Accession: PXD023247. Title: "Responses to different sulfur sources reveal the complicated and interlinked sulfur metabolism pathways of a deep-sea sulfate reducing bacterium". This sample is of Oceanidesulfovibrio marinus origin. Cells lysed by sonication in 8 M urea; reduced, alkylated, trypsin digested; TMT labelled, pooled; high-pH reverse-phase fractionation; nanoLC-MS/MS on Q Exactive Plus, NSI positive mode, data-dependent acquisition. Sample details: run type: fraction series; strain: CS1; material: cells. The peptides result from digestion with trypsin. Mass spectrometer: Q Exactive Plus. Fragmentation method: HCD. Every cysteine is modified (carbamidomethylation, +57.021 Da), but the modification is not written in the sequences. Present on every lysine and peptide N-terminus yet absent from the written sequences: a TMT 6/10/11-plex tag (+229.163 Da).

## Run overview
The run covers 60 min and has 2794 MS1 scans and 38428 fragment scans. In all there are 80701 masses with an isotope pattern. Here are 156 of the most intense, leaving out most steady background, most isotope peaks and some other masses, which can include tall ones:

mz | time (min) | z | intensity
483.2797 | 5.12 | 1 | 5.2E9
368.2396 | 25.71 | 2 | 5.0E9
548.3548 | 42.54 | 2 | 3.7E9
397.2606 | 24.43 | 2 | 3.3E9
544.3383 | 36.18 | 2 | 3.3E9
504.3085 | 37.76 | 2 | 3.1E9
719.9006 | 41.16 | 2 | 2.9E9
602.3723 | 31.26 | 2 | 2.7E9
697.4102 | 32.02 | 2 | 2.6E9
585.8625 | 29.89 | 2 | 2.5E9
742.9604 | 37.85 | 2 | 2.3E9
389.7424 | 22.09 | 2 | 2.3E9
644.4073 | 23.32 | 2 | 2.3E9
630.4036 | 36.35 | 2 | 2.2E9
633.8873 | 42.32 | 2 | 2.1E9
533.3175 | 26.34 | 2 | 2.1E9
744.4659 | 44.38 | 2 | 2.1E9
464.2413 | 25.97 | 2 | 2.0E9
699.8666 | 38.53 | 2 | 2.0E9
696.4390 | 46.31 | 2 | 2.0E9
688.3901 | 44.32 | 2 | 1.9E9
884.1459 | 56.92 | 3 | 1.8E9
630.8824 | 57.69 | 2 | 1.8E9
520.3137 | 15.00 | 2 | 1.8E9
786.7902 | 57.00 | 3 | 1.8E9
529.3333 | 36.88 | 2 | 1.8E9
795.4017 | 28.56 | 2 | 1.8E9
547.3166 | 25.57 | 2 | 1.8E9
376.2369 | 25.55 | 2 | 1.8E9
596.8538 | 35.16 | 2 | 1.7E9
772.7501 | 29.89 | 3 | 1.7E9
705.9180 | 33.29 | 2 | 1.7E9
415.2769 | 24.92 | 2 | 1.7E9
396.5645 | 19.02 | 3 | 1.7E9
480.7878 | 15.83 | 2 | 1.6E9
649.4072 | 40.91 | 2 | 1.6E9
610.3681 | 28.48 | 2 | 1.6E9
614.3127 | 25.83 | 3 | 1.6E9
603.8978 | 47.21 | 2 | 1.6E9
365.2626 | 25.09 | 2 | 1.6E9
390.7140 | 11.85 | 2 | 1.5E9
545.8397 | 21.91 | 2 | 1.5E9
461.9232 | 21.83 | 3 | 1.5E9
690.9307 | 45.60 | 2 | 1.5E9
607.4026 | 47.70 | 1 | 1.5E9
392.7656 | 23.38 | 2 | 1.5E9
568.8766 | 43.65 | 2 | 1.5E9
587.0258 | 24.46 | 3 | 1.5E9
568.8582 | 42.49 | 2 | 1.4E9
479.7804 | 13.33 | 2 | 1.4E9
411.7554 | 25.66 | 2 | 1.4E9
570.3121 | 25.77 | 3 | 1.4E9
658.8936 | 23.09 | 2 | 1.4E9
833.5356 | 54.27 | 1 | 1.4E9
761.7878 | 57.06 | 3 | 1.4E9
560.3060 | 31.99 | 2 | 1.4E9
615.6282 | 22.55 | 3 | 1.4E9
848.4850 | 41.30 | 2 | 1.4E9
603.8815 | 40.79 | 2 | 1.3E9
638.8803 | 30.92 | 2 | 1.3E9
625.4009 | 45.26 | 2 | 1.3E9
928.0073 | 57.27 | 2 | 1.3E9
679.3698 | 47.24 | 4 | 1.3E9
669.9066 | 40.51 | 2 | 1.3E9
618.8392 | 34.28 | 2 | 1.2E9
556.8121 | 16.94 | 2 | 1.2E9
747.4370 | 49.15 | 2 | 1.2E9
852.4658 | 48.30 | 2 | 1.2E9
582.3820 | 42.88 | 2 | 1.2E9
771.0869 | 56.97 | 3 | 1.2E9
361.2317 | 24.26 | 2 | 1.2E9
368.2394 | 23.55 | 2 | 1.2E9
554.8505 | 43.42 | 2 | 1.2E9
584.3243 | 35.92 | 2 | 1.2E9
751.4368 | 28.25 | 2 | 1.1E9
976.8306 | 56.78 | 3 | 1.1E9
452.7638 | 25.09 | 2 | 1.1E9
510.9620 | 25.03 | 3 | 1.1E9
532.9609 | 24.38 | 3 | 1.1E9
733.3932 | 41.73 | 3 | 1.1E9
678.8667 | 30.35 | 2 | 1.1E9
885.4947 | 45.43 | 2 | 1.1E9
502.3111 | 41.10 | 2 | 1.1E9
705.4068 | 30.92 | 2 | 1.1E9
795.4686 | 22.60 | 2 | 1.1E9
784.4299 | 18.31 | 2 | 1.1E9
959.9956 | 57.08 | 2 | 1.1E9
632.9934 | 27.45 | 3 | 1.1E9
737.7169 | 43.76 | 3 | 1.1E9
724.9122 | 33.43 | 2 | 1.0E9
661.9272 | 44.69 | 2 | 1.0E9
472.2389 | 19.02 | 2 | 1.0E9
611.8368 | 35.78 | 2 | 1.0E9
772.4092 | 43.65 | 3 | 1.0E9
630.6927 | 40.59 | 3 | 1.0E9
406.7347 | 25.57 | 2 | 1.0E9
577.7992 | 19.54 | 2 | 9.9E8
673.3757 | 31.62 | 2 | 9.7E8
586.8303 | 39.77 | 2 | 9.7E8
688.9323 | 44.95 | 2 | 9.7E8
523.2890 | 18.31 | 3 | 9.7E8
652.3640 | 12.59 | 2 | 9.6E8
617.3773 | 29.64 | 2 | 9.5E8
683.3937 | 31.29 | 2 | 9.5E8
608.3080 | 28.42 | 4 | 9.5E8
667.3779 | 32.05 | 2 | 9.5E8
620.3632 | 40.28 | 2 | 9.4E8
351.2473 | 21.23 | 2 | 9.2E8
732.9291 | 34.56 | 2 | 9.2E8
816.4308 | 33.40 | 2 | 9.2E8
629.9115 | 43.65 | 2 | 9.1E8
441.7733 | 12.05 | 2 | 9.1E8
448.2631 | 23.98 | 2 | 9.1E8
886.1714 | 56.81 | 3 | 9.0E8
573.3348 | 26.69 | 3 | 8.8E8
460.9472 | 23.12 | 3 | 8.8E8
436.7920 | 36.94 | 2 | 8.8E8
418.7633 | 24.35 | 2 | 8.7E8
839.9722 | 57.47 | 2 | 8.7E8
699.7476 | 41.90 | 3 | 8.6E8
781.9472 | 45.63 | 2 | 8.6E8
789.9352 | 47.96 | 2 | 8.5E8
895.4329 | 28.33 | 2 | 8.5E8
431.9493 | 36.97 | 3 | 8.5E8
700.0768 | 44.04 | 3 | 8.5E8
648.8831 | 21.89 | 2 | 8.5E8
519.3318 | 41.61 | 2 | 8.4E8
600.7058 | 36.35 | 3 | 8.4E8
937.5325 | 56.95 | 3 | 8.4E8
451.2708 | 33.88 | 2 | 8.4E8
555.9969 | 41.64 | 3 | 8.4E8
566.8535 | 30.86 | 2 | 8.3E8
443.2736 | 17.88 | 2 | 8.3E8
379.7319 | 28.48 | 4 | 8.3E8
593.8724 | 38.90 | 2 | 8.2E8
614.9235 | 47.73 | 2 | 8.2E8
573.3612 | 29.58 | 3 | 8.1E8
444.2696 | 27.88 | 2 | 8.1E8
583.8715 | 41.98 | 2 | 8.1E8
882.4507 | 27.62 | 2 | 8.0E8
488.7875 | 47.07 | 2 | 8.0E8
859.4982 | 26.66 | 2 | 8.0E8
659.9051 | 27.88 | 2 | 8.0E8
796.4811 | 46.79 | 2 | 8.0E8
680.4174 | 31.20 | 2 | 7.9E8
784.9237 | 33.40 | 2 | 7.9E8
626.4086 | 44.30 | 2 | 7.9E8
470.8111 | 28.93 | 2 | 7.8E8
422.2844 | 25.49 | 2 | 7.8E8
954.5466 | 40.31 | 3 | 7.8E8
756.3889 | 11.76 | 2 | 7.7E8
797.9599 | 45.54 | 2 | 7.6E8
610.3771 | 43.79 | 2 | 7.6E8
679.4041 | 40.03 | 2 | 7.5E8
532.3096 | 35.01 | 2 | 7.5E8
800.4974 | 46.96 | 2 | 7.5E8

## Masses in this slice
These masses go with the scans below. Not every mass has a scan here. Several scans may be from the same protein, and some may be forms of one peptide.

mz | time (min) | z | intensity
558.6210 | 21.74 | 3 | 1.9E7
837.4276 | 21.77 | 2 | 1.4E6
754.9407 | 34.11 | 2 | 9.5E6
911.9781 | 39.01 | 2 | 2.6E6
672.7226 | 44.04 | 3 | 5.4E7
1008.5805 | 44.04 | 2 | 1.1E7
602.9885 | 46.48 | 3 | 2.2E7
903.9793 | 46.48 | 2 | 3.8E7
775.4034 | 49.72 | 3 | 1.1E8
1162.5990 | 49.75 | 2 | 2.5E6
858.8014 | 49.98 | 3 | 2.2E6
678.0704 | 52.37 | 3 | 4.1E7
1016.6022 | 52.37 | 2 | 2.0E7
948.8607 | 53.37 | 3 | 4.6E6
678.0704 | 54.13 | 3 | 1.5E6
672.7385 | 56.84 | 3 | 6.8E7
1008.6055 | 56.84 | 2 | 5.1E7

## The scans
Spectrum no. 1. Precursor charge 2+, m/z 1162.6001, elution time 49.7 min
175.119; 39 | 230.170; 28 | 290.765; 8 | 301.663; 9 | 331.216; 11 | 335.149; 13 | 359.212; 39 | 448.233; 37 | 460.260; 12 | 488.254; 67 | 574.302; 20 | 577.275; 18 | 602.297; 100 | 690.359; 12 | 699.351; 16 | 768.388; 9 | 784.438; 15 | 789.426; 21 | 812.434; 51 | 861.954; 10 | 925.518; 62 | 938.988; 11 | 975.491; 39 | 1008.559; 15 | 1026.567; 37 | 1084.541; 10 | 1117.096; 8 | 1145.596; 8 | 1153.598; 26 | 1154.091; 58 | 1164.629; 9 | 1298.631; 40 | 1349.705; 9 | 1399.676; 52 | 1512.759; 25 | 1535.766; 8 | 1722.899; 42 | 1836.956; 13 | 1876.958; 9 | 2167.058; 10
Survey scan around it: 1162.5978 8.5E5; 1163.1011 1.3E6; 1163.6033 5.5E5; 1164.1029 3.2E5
Possible peptides:
#1 EENPLLTHWGEVIEICR (very strong)
From: Phosphomethylpyrimidine synthase (thiC, A0ABX6NIP5)
Labelled peaks: {"y1": 175.119, "cleaved tag": 230.170, "a1": 331.216, "y2": 335.149, "b1": 359.212, "y3": 448.233, "a2": 460.260, "b2": 488.254, "a3": 574.302, "y4": 577.275, "b3": 602.297, "y5": 690.359, "b4": 699.351, "b11 2+": 768.388, "a5": 784.438, "y6": 789.426, "b5": 812.434, "y14 2+": 861.954, "b6": 925.518, "b14 2+": 938.988, "y8": 975.491, "b7-H2O": 1008.559, "b7": 1026.567, "prec-H2O 2+": 1153.598, "prec-NH3 2+": 1154.091, "y10": 1298.631, "b9": 1349.705, "y11": 1399.676, "y12": 1512.759, "b11": 1535.766, "y14": 1722.899, "b14": 1876.958}

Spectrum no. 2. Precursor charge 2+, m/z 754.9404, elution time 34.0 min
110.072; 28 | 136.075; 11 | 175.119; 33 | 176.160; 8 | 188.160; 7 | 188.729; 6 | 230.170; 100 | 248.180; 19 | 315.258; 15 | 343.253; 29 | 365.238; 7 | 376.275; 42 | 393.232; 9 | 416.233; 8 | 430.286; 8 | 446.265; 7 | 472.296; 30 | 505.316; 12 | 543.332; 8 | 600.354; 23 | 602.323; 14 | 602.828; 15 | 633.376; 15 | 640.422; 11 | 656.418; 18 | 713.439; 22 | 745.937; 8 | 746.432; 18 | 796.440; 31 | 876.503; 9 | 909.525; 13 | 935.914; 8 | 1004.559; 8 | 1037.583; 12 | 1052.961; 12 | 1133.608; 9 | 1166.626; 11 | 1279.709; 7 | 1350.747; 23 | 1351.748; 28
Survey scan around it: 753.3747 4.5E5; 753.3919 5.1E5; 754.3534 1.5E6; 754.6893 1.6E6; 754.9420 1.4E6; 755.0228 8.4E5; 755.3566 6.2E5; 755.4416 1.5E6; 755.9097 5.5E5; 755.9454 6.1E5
Possible peptides:
#1 LEQIYQEK (very strong)
From: Large ribosomal subunit protein uL5 (rplE, A0A6P1ZE47)
Labelled peaks: {"imm(Y)": 136.075, "cleaved tag": 230.170, "a1": 315.258, "b1": 343.253, "y1": 376.275, "y5-H2O 2+": 446.265, "b2": 472.296, "y2": 505.316, "b3": 600.354, "y3": 633.376, "b4": 713.439, "prec-H2O 2+": 745.937, "prec-NH3 2+": 746.432, "y4": 796.440, "b5": 876.503, "y5": 909.525, "b6": 1004.559, "y6": 1037.583, "b7": 1133.608, "y7": 1166.626}

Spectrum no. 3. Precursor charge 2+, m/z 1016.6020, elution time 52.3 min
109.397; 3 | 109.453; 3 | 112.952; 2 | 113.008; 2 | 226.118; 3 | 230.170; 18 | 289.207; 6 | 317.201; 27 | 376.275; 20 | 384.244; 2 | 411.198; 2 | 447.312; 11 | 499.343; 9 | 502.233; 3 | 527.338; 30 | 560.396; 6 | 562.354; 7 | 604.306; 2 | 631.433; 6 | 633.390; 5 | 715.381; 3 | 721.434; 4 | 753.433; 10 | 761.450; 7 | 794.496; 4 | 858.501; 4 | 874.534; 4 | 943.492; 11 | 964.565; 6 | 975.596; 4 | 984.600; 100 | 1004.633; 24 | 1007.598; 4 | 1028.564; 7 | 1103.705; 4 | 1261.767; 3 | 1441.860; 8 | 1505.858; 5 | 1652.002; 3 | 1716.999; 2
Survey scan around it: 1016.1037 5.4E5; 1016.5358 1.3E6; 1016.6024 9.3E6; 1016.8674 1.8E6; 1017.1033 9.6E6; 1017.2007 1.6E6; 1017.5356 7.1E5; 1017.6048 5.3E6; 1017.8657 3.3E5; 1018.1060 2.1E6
Possible peptides:
#1 SPLPM[Oxidation]GTVPLYALAK (very strong)
From: Phosphomethylpyrimidine synthase (thiC, A0ABX6NIP5)
Labelled peaks: {"cleaved tag": 230.170, "a1": 289.207, "b1": 317.201, "y1": 376.275, "y2": 447.312, "a3": 499.343, "int PM[Oxidation]GTV": 502.233, "b3": 527.338, "y3": 560.396, "y4": 631.433, "y12-CH4SO 2+": 721.434, "y12 2+": 753.433, "y5": 794.496, "y14 2+": 858.501, "b8-CH4SO": 964.565, "prec-CH4SO 2+": 984.600, "y7": 1004.633, "prec-H2O 2+": 1007.598, "b8": 1028.564, "y8": 1103.705, "y10": 1261.767, "y12-CH4SO": 1441.860, "y12": 1505.858, "y14-CH4SO": 1652.002}

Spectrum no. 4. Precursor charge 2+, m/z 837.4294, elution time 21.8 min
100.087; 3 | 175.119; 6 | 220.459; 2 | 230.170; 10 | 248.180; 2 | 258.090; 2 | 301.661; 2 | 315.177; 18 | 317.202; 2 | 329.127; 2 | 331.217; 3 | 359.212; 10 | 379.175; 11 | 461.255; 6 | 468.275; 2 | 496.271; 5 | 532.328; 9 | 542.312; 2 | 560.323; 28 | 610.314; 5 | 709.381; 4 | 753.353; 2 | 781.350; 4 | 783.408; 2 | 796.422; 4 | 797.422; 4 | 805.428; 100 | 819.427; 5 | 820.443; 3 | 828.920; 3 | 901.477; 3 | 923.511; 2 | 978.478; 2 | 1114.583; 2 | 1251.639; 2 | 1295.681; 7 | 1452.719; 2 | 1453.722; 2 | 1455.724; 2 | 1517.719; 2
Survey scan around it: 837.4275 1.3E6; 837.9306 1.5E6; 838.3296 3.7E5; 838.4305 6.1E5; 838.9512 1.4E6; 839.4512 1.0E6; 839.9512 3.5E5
Possible peptides:
#1 EHNVTLSLGDGM[Oxidation]R (very strong)
From: Phosphomethylpyrimidine synthase (thiC, A0ABX6NIP5)
Labelled peaks: {"y1": 175.119, "cleaved tag": 230.170, "y3-CH4SO": 315.177, "a1": 331.217, "b1": 359.212, "y3": 379.175, "a2": 468.275, "b2": 496.271, "b3": 610.314, "b4": 709.381, "prec-CH4SO 2+": 805.428, "prec-NH3 2+": 828.920, "y9-CH4SO": 901.477, "b6": 923.511, "y11-CH4SO": 1114.583, "y12-CH4SO": 1251.639, "b10": 1295.681}

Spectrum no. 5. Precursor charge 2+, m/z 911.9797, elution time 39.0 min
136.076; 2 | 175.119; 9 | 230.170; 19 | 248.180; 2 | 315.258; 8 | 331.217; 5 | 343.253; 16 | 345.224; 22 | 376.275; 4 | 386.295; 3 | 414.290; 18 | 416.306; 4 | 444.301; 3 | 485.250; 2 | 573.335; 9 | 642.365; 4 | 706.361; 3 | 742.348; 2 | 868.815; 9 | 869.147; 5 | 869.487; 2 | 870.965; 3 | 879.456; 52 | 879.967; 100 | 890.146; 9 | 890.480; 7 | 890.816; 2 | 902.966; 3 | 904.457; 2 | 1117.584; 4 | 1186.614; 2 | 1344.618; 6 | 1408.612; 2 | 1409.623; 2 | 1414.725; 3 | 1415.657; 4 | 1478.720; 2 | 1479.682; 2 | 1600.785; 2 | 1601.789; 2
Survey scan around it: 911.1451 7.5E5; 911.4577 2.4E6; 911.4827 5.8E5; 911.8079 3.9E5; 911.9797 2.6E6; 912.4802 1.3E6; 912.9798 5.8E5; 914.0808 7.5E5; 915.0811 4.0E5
Possible peptides:
#1 TIM[Oxidation]DLSTAGDLDGIR (moderate)
From: Phosphomethylpyrimidine synthase (thiC, A0ABX6NIP5), if the peptide is right
Labelled peaks: {"y1": 175.119, "cleaved tag": 230.170, "b1": 331.217, "y3": 345.224, "a2": 416.306, "b2": 444.301, "y5": 573.335, "b4-CH4SO": 642.365, "b4": 706.361, "prec-CH4SO 2+": 879.967, "prec-H2O 2+": 902.966, "y11": 1117.584, "b10-CH4SO": 1186.614, "b12-CH4SO": 1414.725, "b12": 1478.720}

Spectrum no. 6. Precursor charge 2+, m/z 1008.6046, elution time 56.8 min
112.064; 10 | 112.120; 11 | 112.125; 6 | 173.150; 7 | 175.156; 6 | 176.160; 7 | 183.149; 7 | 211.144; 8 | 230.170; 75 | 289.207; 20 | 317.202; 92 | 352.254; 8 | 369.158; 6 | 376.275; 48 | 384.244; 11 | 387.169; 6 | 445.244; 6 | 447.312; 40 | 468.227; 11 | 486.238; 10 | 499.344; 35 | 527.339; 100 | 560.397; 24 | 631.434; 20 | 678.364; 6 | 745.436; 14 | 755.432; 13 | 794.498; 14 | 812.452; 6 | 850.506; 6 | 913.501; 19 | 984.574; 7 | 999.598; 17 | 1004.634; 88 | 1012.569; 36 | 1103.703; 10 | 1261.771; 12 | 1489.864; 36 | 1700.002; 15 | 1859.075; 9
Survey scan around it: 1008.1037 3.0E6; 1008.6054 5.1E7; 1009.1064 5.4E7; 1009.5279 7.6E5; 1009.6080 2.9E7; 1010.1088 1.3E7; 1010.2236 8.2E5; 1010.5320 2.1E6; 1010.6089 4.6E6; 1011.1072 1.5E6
Relative to scan 3, this peptide measures about 15.99 Da lighter. The peaks in common include that scan's y1, y2, y3, y4, y5, y7, y8 and y10. Shifted by that mass, divided by the ion's charge: that scan's b8 to 1012.569, y12 to 1489.864, y12 2+ to 745.436, y14 2+ to 850.506.
Possible peptides:
#1 SPLPMGTVPLYALAK (very strong)
From: Phosphomethylpyrimidine synthase (thiC, A0ABX6NIP5)
Labelled peaks: {"int PL-CO": 183.149, "int PL": 211.144, "cleaved tag": 230.170, "a1": 289.207, "b1": 317.202, "y1": 376.275, "int PMGT": 387.169, "int PLYA": 445.244, "y2": 447.312, "int PMGTV": 486.238, "a3": 499.344, "b3": 527.339, "y3": 560.397, "y4": 631.434, "y12 2+": 745.436, "b5": 755.432, "y5": 794.498, "b6": 812.452, "y14 2+": 850.506, "b7": 913.501, "a8": 984.574, "prec-H2O 2+": 999.598, "y7": 1004.634, "b8": 1012.569, "y8": 1103.703, "y10": 1261.771, "y12": 1489.864, "y14": 1700.002}

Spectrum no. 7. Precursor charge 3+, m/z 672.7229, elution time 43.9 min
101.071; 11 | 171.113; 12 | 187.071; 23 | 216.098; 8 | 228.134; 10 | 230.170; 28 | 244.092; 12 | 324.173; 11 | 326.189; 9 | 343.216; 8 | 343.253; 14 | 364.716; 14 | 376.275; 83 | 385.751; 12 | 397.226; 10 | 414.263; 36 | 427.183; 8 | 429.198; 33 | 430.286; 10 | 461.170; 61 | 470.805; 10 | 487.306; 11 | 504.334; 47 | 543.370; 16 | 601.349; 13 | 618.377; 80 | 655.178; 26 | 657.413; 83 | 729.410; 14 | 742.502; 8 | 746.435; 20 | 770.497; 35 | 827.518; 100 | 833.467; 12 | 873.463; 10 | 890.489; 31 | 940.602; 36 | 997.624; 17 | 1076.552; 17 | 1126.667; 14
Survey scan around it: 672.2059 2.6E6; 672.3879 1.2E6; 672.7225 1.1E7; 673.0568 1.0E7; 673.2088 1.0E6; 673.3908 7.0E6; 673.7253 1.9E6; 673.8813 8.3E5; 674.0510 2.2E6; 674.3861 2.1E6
Possible peptides:
#1 ISLNIGLGEGSQNQK (very strong)
From: Large ribosomal subunit protein uL5 (rplE, A0A6P1ZE47)
Labelled peaks: {"imm(Q)": 101.071, "int IG": 171.113, "int GE": 187.071, "int SQ": 216.098, "int LN": 228.134, "cleaved tag": 230.170, "int GEG": 244.092, "b1": 343.253, "y1": 376.275, "b2": 430.286, "y2-NH3": 487.306, "y2": 504.334, "b3": 543.370, "y3-NH3": 601.349, "y3": 618.377, "b4": 657.413, "y4-NH3": 729.410, "a5": 742.502, "y4": 746.435, "b5": 770.497, "b6": 827.518, "y5": 833.467, "y6-NH3": 873.463, "y6": 890.489, "b7": 940.602, "b8": 997.624, "y8": 1076.552, "b9": 1126.667}

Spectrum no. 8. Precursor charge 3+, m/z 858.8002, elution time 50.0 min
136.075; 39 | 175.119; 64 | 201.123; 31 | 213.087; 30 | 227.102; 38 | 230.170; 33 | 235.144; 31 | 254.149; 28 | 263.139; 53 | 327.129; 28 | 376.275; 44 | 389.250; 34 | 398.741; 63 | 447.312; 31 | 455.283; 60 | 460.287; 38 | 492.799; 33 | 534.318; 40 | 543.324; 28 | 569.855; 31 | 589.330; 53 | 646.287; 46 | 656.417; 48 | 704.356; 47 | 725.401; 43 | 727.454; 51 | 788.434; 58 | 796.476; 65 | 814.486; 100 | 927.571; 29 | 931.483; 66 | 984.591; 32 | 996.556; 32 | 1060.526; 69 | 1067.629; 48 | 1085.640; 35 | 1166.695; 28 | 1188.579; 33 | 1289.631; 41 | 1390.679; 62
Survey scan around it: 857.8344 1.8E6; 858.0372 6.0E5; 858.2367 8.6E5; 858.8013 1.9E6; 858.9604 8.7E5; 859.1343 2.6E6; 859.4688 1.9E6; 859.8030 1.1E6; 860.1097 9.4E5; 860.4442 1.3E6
Possible peptides:
#1 ALLEASLGTVTTQENLDEATIR (very strong)
From: Phosphomethylpyrimidine synthase (thiC, A0ABX6NIP5)
Labelled peaks: {"y1": 175.119, "int SL": 201.123, "cleaved tag": 230.170, "y3": 389.250, "y4": 460.287, "y5": 589.330, "b4": 656.417, "y6": 704.356, "b5": 727.454, "b6-H2O": 796.476, "b6": 814.486, "b7": 927.571, "y8": 931.483, "b8": 984.591, "y9": 1060.526, "b9-H2O": 1067.629, "b9": 1085.640, "b10-H2O": 1166.695, "y10": 1188.579, "y11": 1289.631, "y12": 1390.679}

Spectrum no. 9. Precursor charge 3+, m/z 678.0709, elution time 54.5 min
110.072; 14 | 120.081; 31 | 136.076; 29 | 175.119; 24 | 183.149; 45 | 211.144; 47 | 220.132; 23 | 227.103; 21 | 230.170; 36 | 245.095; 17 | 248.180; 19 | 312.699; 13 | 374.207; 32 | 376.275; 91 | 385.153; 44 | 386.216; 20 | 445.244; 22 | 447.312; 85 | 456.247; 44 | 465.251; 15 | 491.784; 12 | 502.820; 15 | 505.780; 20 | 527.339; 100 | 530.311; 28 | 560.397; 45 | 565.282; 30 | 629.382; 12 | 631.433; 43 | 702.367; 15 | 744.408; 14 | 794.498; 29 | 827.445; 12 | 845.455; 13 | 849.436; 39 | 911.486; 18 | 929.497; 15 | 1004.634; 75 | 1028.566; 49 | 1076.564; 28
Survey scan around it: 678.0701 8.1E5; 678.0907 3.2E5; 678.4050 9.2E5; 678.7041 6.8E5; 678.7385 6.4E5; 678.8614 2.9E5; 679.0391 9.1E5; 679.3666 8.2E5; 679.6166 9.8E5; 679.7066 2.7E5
Same neutral mass as scan 3, at another charge, but 2 min later. Recurring here: scan 3's b3, b8, y1, y2, y3, y4, y5 and y7.
Possible peptides:
#1 SPLPM[Oxidation]GTVPLYALAK (very strong)
From: Phosphomethylpyrimidine synthase (thiC, A0ABX6NIP5)
Labelled peaks: {"imm(Y)": 136.076, "int PL-CO": 183.149, "int PL": 211.144, "cleaved tag": 230.170, "int PM[Oxidation]": 245.095, "int PLY": 374.207, "y1": 376.275, "int PLYA": 445.244, "y2": 447.312, "y7 2+": 502.820, "b3": 527.339, "y3": 560.397, "y4": 631.433, "y5": 794.498, "b7-H2O": 911.486, "b7": 929.497, "y7": 1004.634, "b8": 1028.566}

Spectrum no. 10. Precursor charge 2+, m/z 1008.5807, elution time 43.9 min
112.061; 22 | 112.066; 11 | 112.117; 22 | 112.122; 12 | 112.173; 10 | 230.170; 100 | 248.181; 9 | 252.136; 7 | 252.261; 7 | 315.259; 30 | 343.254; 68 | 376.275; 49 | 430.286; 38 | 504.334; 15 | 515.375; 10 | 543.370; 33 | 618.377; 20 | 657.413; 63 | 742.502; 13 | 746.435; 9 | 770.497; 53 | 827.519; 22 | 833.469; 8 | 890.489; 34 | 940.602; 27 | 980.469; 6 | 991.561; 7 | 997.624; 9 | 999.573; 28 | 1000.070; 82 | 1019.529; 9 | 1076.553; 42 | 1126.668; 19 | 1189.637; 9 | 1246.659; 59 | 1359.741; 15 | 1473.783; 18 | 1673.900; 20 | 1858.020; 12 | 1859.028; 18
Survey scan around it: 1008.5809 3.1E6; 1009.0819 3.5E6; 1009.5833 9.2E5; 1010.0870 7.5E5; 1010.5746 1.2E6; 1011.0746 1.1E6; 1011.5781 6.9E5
The same neutral mass as scan 7, in a different charge state and at about the same time. Recurring here: that scan's b9, y1, y2, y3, y4, y5, y6 and y8.
Possible peptides:
#1 ISLNIGLGEGSQNQK (very strong)
From: Large ribosomal subunit protein uL5 (rplE, A0A6P1ZE47)
Labelled peaks: {"cleaved tag": 230.170, "a1": 315.259, "b1": 343.254, "y1": 376.275, "b2": 430.286, "y2": 504.334, "a3": 515.375, "b3": 543.370, "y3": 618.377, "b4": 657.413, "a5": 742.502, "y4": 746.435, "b5": 770.497, "b6": 827.519, "y5": 833.469, "y6": 890.489, "b7": 940.602, "b8": 997.624, "prec-H2O 2+": 999.573, "prec-NH3 2+": 1000.070, "y7": 1019.529, "y8": 1076.553, "b9": 1126.668, "y9": 1189.637, "y10": 1246.659, "y11": 1359.741, "y12": 1473.783, "y14": 1673.900}

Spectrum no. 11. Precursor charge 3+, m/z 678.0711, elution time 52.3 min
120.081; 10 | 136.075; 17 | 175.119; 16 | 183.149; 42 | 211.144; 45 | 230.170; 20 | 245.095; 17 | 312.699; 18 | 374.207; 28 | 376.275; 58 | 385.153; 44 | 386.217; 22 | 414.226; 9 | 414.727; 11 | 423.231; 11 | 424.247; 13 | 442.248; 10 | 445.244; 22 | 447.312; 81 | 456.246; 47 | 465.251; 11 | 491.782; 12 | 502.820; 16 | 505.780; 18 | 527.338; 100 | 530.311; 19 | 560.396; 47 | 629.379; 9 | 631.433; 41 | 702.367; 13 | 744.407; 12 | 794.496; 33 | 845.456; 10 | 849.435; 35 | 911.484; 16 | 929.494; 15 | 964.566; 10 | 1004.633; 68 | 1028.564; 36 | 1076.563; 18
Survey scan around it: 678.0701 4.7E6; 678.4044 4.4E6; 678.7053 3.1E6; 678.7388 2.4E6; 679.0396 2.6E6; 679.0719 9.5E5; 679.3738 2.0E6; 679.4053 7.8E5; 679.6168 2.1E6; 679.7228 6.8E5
The same precursor as scan 9, but 2 min earlier. Recurring here: scan 9's b8, y1, y2, y3, y4, y5, y7 and y7 2+.
Possible peptides:
#1 SPLPM[Oxidation]GTVPLYALAK (very strong)
From: Phosphomethylpyrimidine synthase (thiC, A0ABX6NIP5)
Labelled peaks: {"imm(Y)": 136.075, "int PL-CO": 183.149, "int PL": 211.144, "cleaved tag": 230.170, "int PM[Oxidation]": 245.095, "int PLY": 374.207, "y1": 376.275, "int PLYA": 445.244, "y2": 447.312, "y7 2+": 502.820, "b3": 527.338, "y3": 560.396, "y4": 631.433, "y5": 794.496, "b7-H2O": 911.484, "b7": 929.494, "b8-CH4SO": 964.566, "y7": 1004.633, "b8": 1028.564}

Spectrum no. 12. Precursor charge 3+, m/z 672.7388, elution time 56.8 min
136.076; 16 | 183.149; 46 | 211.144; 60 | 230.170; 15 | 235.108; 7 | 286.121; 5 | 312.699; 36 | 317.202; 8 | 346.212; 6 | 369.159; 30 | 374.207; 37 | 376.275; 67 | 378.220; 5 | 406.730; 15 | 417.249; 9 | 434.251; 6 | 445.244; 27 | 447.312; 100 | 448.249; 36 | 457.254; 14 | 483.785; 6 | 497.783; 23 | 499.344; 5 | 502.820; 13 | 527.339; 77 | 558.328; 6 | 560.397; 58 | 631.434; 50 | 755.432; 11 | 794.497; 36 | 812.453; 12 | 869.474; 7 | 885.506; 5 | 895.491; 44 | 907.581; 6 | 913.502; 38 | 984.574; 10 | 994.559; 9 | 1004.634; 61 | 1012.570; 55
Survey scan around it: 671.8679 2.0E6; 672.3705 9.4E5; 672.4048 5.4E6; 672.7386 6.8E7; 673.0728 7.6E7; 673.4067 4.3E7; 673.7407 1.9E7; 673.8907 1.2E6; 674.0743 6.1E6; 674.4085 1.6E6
The same neutral mass as scan 6, at another charge and at about the same time. Shared peaks include scan 6's b7, b8, y1, y2, y3, y4, y5 and y7.
Possible peptides:
#1 SPLPMGTVPLYALAK (very strong)
From: Phosphomethylpyrimidine synthase (thiC, A0ABX6NIP5)
Labelled peaks: {"imm(Y)": 136.076, "int PL-CO": 183.149, "int PL": 211.144, "cleaved tag": 230.170, "int YA": 235.108, "int PMG": 286.121, "b1": 317.202, "int PLY": 374.207, "y1": 376.275, "int PLYA": 445.244, "y2": 447.312, "a3": 499.344, "y7 2+": 502.820, "b3": 527.339, "int PLYAL": 558.328, "y3": 560.397, "y4": 631.434, "b5": 755.432, "y5": 794.497, "b6": 812.453, "a7": 885.506, "b7-H2O": 895.491, "y6": 907.581, "b7": 913.502, "a8": 984.574, "b8-H2O": 994.559, "y7": 1004.634, "b8": 1012.570}

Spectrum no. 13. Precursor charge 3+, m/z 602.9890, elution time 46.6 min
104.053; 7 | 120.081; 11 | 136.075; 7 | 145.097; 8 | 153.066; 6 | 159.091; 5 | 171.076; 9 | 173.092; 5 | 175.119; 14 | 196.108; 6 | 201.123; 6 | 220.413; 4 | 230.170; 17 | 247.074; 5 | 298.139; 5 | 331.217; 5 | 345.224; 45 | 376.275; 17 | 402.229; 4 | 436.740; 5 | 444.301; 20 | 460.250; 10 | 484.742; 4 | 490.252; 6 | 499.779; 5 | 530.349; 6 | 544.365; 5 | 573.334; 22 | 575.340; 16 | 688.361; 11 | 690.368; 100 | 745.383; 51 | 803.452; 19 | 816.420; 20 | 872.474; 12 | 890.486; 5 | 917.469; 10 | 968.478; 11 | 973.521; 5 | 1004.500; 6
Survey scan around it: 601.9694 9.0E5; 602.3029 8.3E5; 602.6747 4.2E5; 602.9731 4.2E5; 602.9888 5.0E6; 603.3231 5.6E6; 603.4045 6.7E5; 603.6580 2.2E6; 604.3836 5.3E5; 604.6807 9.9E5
Possible peptides:
#1 TIMDLSTAGDLDGIR (very strong)
From: Phosphomethylpyrimidine synthase (thiC, A0ABX6NIP5)
Labelled peaks: {"imm(M)": 104.053, "int TA-CO": 145.097, "int TA": 173.092, "y1": 175.119, "int LS": 201.123, "cleaved tag": 230.170, "int MD": 247.074, "b1": 331.217, "y3": 345.224, "b2": 444.301, "y4": 460.250, "y5": 573.334, "b3": 575.340, "y6": 688.361, "b4": 690.368, "y7": 745.383, "b5": 803.452, "y8": 816.420, "b6-H2O": 872.474, "b6": 890.486, "y9": 917.469, "b7-H2O": 973.521, "y10": 1004.500}

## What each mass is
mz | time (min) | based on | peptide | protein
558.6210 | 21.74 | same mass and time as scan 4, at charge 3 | EHNVTLSLGDGM[Oxidation]R | thiC
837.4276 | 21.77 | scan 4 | EHNVTLSLGDGM[Oxidation]R | thiC
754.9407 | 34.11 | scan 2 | LEQIYQEK | rplE
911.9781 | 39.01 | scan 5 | TIM[Oxidation]DLSTAGDLDGIR (uncertain) | thiC, if the peptide is right
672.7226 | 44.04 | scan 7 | ISLNIGLGEGSQNQK | rplE
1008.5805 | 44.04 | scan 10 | ISLNIGLGEGSQNQK | rplE
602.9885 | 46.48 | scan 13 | TIMDLSTAGDLDGIR | thiC
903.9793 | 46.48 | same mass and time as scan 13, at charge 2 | TIMDLSTAGDLDGIR | thiC
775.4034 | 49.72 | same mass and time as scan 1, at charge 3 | EENPLLTHWGEVIEICR | thiC
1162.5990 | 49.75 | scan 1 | EENPLLTHWGEVIEICR | thiC
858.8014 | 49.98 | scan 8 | ALLEASLGTVTTQENLDEATIR | thiC
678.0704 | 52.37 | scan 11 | SPLPM[Oxidation]GTVPLYALAK | thiC
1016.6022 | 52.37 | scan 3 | SPLPM[Oxidation]GTVPLYALAK | thiC
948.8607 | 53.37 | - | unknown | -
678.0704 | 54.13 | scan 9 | SPLPM[Oxidation]GTVPLYALAK | thiC
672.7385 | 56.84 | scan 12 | SPLPMGTVPLYALAK | thiC
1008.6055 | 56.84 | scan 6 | SPLPMGTVPLYALAK | thiC

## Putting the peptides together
- Scans 1, 3, 4, 6, 8, 9, 11, 12 and 13: 5 peptides of Phosphomethylpyrimidine synthase (thiC, A0ABX6NIP5). These scans cover residues 12-33, 95-109, 116-130 and 202-231 of its 425 residues. Scan 5 may belong here too.
- Scans 2, 7 and 10: 2 peptides of Large ribosomal subunit protein uL5 (rplE, A0A6P1ZE47). These scans cover residues 4-11 and 34-48 of its 179 residues.